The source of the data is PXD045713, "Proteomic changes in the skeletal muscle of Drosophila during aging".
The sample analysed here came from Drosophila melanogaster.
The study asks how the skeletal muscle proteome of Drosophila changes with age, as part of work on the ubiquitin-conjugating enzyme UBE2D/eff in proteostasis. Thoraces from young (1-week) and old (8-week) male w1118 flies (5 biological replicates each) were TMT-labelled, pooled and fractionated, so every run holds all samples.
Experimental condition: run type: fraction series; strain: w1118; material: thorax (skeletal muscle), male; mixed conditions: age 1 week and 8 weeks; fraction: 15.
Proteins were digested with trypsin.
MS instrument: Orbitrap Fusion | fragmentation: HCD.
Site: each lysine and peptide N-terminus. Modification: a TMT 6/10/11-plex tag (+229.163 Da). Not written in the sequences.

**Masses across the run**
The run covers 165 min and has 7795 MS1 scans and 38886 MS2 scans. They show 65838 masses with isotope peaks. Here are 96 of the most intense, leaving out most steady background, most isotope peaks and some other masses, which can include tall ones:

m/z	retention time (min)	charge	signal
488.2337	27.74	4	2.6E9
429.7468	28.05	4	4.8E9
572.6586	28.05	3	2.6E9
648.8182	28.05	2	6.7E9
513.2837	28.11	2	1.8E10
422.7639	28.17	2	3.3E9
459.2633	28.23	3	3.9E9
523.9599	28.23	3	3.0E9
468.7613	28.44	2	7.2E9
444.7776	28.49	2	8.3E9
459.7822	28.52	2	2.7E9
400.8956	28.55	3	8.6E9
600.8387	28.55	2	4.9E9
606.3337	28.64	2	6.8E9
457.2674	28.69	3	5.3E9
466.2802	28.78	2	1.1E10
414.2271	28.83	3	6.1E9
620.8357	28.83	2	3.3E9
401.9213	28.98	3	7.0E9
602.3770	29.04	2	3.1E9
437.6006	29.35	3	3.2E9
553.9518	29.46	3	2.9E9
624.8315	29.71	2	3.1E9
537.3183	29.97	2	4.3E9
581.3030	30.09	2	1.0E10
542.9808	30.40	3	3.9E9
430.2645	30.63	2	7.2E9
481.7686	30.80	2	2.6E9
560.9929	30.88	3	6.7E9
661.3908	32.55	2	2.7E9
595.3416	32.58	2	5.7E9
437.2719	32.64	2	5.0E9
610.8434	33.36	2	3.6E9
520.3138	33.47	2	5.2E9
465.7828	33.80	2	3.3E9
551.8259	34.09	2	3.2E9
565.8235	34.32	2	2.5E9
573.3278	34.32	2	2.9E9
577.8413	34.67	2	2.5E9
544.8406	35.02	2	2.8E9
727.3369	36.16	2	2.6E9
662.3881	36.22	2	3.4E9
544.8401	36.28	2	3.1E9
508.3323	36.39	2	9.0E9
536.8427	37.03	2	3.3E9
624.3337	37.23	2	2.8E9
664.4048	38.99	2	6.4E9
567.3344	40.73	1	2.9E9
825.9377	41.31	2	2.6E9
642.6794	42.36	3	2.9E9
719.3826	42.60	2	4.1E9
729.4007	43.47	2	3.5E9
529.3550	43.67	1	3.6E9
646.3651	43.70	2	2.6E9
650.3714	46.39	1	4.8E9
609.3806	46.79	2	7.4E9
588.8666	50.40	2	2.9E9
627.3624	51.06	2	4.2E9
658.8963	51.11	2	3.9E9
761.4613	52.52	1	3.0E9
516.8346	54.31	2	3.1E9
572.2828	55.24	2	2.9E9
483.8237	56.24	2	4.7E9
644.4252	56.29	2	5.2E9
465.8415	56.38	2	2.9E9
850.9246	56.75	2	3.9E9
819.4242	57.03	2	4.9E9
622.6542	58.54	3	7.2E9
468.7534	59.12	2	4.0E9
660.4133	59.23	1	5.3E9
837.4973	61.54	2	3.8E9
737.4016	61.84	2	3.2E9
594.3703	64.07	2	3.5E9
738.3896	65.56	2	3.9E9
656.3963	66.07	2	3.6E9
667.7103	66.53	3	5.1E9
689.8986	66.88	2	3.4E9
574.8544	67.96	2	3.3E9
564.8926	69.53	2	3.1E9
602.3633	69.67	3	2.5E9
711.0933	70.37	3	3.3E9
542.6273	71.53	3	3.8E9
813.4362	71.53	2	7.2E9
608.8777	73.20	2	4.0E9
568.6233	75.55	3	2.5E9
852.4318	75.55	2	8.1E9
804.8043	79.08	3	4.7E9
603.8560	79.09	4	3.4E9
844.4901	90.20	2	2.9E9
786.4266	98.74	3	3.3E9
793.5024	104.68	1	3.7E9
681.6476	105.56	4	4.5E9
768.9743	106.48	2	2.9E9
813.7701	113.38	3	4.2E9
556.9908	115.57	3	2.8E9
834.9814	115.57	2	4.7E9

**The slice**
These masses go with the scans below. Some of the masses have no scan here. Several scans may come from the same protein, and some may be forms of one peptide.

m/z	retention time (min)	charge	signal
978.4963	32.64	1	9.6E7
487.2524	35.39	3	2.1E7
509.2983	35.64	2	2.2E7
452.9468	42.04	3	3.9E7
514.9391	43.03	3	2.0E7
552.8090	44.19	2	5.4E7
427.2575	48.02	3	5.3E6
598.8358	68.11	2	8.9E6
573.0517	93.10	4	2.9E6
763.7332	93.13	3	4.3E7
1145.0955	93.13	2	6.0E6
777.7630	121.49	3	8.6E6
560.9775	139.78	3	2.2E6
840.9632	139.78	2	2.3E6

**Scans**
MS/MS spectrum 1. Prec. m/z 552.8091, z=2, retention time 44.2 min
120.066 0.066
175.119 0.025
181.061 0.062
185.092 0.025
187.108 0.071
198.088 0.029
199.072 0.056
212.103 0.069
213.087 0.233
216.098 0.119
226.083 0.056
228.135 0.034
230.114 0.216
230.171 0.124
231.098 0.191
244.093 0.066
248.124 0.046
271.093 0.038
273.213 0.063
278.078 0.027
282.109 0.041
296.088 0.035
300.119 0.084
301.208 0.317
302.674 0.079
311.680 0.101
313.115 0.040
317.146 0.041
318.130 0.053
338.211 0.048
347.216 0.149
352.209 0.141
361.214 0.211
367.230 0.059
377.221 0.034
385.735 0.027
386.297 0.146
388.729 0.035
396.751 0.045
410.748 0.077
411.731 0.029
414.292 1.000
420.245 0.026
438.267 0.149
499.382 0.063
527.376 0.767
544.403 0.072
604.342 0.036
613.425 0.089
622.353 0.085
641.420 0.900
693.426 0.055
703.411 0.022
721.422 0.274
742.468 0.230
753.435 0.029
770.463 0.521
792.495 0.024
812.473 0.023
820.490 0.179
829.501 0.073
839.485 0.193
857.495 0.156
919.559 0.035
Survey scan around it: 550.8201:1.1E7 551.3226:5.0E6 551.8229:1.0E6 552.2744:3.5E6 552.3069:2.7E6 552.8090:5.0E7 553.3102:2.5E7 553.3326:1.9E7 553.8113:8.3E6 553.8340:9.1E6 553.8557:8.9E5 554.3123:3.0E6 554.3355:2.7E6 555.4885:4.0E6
Assigned peaks:
y_1 120.07
internal SQ-H2O 198.09
internal SQ 216.10
internal NE-H2O 226.08
internal LN 228.14
y_2-H2O 230.11
whole tag 230.17
y_2-NH3 231.10
internal NE 244.09
y_2 248.12
a_1 273.21
b_1 301.21
y_3-H2O 317.15
y_3-NH3 318.13
a_2 386.30
b_2 414.29
a_3 499.38
b_3 527.38
a_4 613.43
b_4 641.42
a_5 742.47
b_5-NH3 753.44
b_5 770.46
a_6 829.50
b_6-H2O 839.49
b_6 857.50
Top hit: AILNESQT (prob. 0.99)

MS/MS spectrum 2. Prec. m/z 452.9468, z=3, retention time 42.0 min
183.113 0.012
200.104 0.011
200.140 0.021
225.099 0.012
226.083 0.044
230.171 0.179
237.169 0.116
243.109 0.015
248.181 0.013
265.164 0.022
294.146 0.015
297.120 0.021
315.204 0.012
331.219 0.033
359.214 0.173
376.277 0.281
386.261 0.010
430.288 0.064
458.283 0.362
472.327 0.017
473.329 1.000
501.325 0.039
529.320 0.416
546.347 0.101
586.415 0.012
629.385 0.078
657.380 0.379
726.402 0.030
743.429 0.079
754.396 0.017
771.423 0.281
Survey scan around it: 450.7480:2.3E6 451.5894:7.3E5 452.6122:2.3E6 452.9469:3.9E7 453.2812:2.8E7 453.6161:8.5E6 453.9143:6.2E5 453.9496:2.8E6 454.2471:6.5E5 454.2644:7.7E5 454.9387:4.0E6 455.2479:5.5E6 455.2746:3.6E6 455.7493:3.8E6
Assigned peaks: none made
Top hit: unidentified

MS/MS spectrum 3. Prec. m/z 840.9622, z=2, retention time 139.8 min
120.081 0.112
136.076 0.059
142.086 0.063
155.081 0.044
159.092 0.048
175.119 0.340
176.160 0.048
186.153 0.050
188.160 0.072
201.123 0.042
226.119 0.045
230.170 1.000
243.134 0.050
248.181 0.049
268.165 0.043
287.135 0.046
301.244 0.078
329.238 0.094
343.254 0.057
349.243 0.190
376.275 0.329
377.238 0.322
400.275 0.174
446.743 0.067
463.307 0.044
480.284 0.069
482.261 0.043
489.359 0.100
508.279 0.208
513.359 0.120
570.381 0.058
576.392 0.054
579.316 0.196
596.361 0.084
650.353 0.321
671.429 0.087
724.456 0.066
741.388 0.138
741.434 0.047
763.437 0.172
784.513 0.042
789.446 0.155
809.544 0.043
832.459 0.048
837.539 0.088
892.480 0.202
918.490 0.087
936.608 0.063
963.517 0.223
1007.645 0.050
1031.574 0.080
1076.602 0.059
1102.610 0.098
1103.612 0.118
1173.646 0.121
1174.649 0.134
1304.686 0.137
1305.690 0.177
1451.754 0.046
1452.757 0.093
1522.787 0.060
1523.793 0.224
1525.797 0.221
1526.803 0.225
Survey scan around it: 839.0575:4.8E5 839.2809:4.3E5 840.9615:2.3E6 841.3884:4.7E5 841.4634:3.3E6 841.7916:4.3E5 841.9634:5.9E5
Assigned peaks:
imm. F 120.08
y_1 175.12
whole tag 230.17
y_2-NH3 287.14
a_1 349.24
b_1 377.24
a_2 480.28
b_2 508.28
b_3 579.32
b_4 650.35
b_5 763.44
y_7 789.45
b_6 892.48
y_8 918.49
b_7 963.52
y_9 1031.57
b_8 1076.60
y_10 1102.61
y_10 isotope 1103.61
y_11 1173.65
y_11 isotope 1174.65
y_12 1304.69
y_12 isotope 1305.69
Top hit: FMAAIEAITSIER (prob. 0.99)

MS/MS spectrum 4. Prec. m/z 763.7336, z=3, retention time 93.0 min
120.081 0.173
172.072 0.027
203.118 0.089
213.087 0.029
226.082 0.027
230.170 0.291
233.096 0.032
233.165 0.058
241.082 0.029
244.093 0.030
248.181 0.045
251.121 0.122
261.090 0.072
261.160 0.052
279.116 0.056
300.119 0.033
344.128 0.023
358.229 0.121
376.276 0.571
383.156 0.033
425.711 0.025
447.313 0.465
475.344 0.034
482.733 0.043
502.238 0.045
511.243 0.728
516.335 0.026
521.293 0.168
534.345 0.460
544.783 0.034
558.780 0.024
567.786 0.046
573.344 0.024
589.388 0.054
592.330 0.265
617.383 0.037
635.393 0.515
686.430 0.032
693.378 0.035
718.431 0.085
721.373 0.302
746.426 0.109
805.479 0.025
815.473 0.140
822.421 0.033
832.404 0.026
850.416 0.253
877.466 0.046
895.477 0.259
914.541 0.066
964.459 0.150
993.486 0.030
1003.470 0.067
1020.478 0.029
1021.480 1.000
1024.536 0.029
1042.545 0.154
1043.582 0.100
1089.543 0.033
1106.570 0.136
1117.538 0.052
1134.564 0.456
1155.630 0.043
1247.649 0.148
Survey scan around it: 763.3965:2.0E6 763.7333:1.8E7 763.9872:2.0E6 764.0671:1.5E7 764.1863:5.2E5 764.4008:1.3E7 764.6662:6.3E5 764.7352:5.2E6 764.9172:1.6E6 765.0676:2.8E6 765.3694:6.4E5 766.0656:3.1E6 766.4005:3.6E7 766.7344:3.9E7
Assigned peaks:
imm. F 120.08
internal NG 172.07
internal EN-H2O 226.08
whole tag 230.17
internal ME-CO 233.10
internal LF-CO 233.17
internal EN 244.09
internal FM-CO 251.12
internal ME 261.09
internal LF 261.16
internal FM 279.12
b_1 358.23
y_1 376.28
y_2 447.31
y_3-H2O 516.34
b_2 521.29
y_3 534.35
b_3 592.33
y_4-H2O 617.38
y_4 635.39
a_4 693.38
b_4 721.37
y_5-H2O 746.43
a_5 822.42
b_5-H2O 832.40
b_5 850.42
y_6-H2O 877.47
y_6 895.48
b_6 964.46
a_7 993.49
b_7-H2O 1003.47
b_7 1021.48
y_7-H2O 1024.54
y_7 1042.55
a_8 1106.57
b_8-NH3 1117.54
b_8 1134.56
y_8 1155.63
b_9 1247.65
Top hit: QYAEENGLLFMETSAK (prob. 0.99)

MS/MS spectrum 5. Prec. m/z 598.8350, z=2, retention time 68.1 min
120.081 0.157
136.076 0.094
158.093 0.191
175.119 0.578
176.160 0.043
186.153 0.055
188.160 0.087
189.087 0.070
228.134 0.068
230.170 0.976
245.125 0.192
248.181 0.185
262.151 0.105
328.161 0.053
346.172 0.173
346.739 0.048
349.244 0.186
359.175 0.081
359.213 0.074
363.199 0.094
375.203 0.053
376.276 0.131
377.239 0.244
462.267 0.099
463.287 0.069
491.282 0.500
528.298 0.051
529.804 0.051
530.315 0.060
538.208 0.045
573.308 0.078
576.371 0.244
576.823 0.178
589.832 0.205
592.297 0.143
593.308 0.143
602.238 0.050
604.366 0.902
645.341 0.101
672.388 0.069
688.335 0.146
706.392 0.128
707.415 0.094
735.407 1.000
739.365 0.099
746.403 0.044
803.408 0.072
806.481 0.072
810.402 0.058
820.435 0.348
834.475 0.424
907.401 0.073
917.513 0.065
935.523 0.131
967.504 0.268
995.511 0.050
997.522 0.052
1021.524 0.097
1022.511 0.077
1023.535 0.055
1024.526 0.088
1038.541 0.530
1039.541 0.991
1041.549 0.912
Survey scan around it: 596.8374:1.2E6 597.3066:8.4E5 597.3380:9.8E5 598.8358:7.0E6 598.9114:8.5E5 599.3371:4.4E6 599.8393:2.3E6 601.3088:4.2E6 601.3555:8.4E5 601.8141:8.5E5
Assigned peaks:
imm. F 120.08
y_1-NH3 158.09
y_1 175.12
internal TS 189.09
internal NL 228.13
whole tag 230.17
y_2-NH3 245.13
y_2 262.15
y_3-NH3 346.17
a_1 349.24
internal NLM 359.18
y_3 363.20
b_1 377.24
y_4 462.27
a_2 463.29
b_2 491.28
a_3 576.37
prec-H2O^2 589.83
y_5 593.31
b_3 604.37
y_6 706.39
a_4 707.42
b_4 735.41
y_7-NH3 803.41
a_5 806.48
y_7 820.44
b_5 834.48
b_6-H2O 917.51
b_6 935.52
Top hit: FNLMVTSR (prob. 0.99)

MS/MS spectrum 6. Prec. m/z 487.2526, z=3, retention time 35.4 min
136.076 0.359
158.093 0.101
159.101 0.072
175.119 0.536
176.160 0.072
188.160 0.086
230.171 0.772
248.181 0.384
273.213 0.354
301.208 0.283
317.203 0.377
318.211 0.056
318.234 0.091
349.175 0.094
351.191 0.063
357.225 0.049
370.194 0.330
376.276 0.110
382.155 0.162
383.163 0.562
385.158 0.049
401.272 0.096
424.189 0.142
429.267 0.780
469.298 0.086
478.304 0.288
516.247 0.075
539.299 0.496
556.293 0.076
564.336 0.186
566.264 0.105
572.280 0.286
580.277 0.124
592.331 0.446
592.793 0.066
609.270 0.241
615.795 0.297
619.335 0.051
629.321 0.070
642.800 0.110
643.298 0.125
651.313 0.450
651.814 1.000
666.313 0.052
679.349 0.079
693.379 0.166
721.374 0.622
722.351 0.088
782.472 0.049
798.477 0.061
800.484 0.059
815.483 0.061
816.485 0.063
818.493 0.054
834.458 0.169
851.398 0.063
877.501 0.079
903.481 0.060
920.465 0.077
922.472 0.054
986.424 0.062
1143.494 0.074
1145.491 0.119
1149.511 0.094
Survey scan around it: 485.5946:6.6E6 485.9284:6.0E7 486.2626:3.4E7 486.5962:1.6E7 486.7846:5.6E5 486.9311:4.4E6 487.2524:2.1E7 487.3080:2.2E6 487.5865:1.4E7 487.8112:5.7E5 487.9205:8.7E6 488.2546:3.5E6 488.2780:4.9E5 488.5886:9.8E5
Assigned peaks: none made
Top hit: no reliable match

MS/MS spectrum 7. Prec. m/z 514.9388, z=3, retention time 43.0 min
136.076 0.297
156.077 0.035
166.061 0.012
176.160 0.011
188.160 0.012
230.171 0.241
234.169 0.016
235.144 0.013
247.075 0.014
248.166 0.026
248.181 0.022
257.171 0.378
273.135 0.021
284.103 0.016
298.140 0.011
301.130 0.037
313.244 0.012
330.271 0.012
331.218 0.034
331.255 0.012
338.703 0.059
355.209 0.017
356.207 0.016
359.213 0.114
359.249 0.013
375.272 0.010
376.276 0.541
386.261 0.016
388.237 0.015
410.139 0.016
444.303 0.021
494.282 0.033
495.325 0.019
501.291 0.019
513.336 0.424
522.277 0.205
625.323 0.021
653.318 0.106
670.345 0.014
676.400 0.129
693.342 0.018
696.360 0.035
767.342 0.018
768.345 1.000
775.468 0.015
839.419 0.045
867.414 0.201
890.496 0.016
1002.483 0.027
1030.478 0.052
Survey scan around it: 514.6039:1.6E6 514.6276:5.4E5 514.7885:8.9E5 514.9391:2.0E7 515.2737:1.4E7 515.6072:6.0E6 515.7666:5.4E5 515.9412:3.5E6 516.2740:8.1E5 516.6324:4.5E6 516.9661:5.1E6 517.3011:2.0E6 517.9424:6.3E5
Assigned peaks:
imm. Y 136.08
whole tag 230.17
internal MD 247.08
y_2^2 257.17
internal YH-CO 273.14
internal YH 301.13
a_1 331.22
y_3^2 338.70
b_1 359.21
y_1-NH3 359.25
y_1 376.28
y_4^2 388.24
internal YMD 410.14
a_2 494.28
y_2-H2O 495.33
y_2 513.34
b_2 522.28
a_3 625.32
b_3 653.32
y_3 676.40
b_4 768.35
y_4 775.47
a_5 839.42
b_5 867.41
y_5 890.50
a_6 1002.48
b_6 1030.48
Top hit: EYMDVYHK (prob. 0.99)

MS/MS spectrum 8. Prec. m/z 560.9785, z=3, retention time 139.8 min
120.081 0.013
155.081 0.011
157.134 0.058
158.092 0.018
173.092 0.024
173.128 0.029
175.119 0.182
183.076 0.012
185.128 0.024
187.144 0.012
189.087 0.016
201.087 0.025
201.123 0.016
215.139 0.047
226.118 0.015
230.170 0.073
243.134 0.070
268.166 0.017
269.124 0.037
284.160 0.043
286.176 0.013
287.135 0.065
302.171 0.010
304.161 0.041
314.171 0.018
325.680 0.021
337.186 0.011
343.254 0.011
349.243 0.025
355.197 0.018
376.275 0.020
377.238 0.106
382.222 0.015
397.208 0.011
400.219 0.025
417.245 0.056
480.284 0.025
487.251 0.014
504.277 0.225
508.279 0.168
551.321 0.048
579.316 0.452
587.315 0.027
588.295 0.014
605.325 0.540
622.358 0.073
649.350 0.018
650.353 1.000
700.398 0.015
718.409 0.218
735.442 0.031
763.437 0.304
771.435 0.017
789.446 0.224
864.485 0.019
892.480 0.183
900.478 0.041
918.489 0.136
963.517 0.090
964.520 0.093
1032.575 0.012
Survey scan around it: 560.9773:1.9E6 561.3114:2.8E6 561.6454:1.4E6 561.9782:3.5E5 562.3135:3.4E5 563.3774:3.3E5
The same neutral mass as scan 3, at another charge and at about the same time. Shared peaks include that scan's b_3, b_4, b_5, b_6, b_7, y_1, y_7 and y_8.
Assigned peaks:
imm. F 120.08
internal AI-CO 157.13
y_1-NH3 158.09
internal EA-CO 173.09
internal SI-CO 173.13
y_1 175.12
internal EA-H2O 183.08
internal AI 185.13
internal IT-CO 187.14
internal TS 189.09
internal EA 201.09
internal SI 201.12
internal IT 215.14
whole tag 230.17
internal IE 243.13
internal AIT-H2O 268.17
internal ITS-H2O 284.16
internal AIT 286.18
y_2-NH3 287.14
internal ITS 302.17
y_2 304.16
internal AIE 314.17
a_1 349.24
b_1 377.24
y_3-NH3 400.22
y_3 417.25
a_2 480.28
y_4-NH3 487.25
y_4 504.28
b_2 508.28
a_3 551.32
b_3 579.32
y_5-H2O 587.32
y_5-NH3 588.30
y_5 605.33
a_4 622.36
b_4 650.35
y_6-H2O 700.40
y_6 718.41
a_5 735.44
b_5 763.44
y_7-H2O 771.44
y_7 789.45
a_6 864.49
b_6 892.48
y_8-H2O 900.48
y_8 918.49
b_7 963.52
b_7 isotope 964.52
Top hit: FMAAIEAITSIER (prob. 0.99)

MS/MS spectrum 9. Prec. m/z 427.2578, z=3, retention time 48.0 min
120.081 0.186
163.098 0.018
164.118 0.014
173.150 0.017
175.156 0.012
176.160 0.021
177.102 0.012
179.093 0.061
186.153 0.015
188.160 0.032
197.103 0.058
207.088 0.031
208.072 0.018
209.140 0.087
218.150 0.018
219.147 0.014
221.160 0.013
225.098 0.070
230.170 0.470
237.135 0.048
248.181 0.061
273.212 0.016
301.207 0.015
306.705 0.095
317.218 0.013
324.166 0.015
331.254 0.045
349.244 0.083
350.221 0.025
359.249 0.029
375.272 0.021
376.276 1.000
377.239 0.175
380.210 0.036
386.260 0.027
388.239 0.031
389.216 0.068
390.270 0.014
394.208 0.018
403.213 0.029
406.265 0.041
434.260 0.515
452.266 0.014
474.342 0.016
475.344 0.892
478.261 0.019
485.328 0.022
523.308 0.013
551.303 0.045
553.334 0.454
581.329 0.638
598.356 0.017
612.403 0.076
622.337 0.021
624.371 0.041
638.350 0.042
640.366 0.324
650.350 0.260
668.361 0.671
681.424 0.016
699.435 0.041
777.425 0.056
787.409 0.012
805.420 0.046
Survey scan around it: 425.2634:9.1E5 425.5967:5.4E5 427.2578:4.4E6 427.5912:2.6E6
Assigned peaks:
imm. F 120.08
internal SH-CO 197.10
internal SH-H2O 207.09
internal HV-CO 209.14
internal SH 225.10
whole tag 230.17
internal HV 237.14
y_3^2 306.71
internal SHV 324.17
a_1 349.24
y_4^2 350.22
y_1-NH3 359.25
y_1 376.28
b_1 377.24
b_5-H2O^2 394.21
b_5^2 403.21
a_2 406.27
b_2 434.26
y_6^2 452.27
y_2 475.34
a_3 553.33
b_3 581.33
y_3 612.40
a_4 640.37
b_4-H2O 650.35
b_4 668.36
y_4-H2O 681.42
y_4 699.44
a_5 777.43
b_5-H2O 787.41
b_5 805.42
Top hit: FGFSHVK (prob. 0.99)

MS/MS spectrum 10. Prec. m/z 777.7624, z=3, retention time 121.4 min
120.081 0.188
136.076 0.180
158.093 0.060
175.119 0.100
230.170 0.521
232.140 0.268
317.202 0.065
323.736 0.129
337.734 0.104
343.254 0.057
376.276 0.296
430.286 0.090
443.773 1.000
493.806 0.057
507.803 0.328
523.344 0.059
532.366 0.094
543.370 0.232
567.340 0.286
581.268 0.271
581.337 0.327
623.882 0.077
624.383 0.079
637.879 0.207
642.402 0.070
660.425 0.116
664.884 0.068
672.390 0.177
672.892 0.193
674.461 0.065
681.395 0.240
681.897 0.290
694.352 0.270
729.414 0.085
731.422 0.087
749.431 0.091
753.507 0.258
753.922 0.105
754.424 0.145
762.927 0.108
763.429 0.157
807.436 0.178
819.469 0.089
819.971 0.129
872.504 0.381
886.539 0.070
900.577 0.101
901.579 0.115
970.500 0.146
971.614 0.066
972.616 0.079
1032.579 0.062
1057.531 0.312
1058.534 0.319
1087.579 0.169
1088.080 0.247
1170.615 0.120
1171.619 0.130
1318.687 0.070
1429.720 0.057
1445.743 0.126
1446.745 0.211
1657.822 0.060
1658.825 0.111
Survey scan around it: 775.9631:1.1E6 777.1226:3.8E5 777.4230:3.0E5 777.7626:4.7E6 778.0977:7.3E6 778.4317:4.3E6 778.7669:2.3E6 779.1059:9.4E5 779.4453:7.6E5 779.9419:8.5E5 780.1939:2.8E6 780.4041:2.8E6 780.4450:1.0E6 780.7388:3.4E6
Assigned peaks:
imm. F 120.08
imm. Y 136.08
y_1-NH3 158.09
y_1 175.12
whole tag 230.17
y_2 232.14
b_1 317.20
b_2^2 337.73
b_4^2 443.77
b_5^2 507.80
y_5 581.27
b_6^2 581.34
b_7^2 637.88
b_8-H2O^2 672.39
b_8-H2O^2 isotope 672.89
b_2 674.46
b_8^2 681.40
b_8^2 isotope 681.90
y_6 694.35
b_3-H2O 753.51
b_9-H2O^2 753.92
b_9-H2O^2 isotope 754.42
b_9^2 762.93
b_9^2 isotope 763.43
y_7 807.44
b_10^2 819.47
b_10^2 isotope 819.97
b_4 886.54
y_8 970.50
y_9 1057.53
y_9 isotope 1058.53
y_10 1170.62
y_10 isotope 1171.62
y_12 1445.74
y_12 isotope 1446.75
y_14 1657.82
y_14 isotope 1658.83
Top hit: SKPDQFLSYLLGYEGR (prob. 0.99)

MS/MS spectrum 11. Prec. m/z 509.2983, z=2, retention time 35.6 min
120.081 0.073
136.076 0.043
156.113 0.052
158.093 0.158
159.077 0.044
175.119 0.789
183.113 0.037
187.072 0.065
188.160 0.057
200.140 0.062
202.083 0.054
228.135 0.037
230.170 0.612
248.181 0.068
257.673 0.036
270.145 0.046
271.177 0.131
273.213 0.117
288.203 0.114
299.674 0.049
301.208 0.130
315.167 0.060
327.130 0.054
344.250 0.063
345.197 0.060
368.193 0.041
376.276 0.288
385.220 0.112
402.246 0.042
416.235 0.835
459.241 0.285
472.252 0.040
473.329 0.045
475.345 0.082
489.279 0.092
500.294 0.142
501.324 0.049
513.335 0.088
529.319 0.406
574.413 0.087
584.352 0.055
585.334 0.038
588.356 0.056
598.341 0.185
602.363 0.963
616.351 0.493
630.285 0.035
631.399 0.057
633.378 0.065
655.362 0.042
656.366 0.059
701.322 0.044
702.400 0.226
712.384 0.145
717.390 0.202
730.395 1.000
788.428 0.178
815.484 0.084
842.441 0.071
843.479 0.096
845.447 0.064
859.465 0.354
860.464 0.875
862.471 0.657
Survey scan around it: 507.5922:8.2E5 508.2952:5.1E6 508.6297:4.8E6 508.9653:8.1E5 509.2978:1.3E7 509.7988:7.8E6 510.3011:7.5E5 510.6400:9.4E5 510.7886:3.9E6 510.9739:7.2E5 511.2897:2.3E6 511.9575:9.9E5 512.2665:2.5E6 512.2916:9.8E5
Assigned peaks:
y_1-NH3 158.09
y_1 175.12
internal NI-CO 200.14
internal SN 202.08
internal NI 228.14
whole tag 230.17
y_2-NH3 271.18
a_1 273.21
y_2 288.20
b_1 301.21
internal LSN 315.17
y_3-NH3 385.22
y_3 402.25
b_2 416.24
y_4-NH3 472.25
y_4 489.28
prec-H2O^2 500.29
a_3 501.32
b_3 529.32
y_5-H2O 584.35
y_5-NH3 585.33
a_4 588.36
b_4-H2O 598.34
y_5 602.36
b_4 616.35
a_5 702.40
b_5-H2O 712.38
y_6 717.39
b_5 730.40
a_6 815.48
b_6 843.48
Top hit: ADLSNIR (prob. 0.99)

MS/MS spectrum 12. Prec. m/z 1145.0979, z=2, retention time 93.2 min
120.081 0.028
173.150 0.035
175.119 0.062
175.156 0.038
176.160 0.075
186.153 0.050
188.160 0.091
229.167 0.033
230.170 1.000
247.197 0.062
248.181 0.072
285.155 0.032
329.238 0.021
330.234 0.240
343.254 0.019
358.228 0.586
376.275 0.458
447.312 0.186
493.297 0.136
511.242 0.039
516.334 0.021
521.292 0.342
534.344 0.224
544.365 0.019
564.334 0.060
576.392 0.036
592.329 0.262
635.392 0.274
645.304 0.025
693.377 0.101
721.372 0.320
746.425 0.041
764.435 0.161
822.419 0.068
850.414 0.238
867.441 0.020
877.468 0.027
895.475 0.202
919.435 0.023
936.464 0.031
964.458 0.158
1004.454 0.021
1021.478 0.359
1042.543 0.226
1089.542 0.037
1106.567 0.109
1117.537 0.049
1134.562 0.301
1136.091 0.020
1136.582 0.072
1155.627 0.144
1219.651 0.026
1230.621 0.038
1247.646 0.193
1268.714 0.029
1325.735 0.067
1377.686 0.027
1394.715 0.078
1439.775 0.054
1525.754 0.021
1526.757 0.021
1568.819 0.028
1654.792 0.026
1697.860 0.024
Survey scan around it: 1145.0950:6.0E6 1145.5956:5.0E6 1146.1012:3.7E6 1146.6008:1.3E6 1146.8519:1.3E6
Same neutral mass as scan 4, at another charge and at about the same time. Recurring here: scan 4's b_9, y_1, y_2, y_3, y_4, y_6, y_7 and y_8.
Assigned peaks:
imm. F 120.08
whole tag 230.17
internal NGL 285.16
a_1 330.23
b_1 358.23
y_1 376.28
y_2 447.31
a_2 493.30
y_3-H2O 516.33
b_2 521.29
y_3 534.34
a_3 564.33
b_3 592.33
y_4 635.39
a_4 693.38
b_4 721.37
y_5-H2O 746.43
y_5 764.44
a_5 822.42
b_5 850.41
y_6-H2O 877.47
y_6 895.48
a_6 936.46
b_6 964.46
b_7-NH3 1004.45
b_7 1021.48
y_7 1042.54
a_8 1106.57
b_8-NH3 1117.54
b_8 1134.56
prec-H2O^2 1136.09
prec-NH3^2 1136.58
y_8 1155.63
a_9 1219.65
b_9-NH3 1230.62
b_9 1247.65
y_9 1268.71
y_10 1325.74
b_10-NH3 1377.69
b_10 1394.72
y_11 1439.78
b_11 1525.75
b_11 isotope 1526.76
y_12 1568.82
b_12 1654.79
y_13 1697.86
Top hit: QYAEENGLLFMETSAK (prob. 0.99)

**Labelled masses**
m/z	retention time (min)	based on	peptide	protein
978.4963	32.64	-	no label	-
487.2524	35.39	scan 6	no label	-
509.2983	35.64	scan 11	ADLSNIR	Rab5
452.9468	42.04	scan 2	no label	-
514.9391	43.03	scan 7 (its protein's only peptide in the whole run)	EYMDVYHK	Lsp1alpha (rests on one peptide)
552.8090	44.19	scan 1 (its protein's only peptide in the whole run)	AILNESQT	YME1L (rests on one peptide)
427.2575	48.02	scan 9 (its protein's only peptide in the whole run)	FGFSHVK	Nup153 (rests on one peptide)
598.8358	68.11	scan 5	FNLMVTSR	Nrd1
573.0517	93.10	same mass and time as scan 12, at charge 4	QYAEENGLLFMETSAK	Rab5
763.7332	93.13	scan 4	QYAEENGLLFMETSAK	Rab5
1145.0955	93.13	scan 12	QYAEENGLLFMETSAK	Rab5
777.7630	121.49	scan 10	SKPDQFLSYLLGYEGR	Nrd1
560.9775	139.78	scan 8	FMAAIEAITSIER	Calx
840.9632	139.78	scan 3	FMAAIEAITSIER	Calx

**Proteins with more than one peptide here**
- Scans 4, 11 and 12: 2 peptides of Ras-related protein Rab5 (Rab5, Q9V3I2). These scans cover residues 144-150 and 159-174 of its 219 residues.
- Scans 5 and 10: 2 peptides of RE02581p (Nrd1, Q5U158). These scans cover residues 380-395 and 532-539 of its 1147 residues.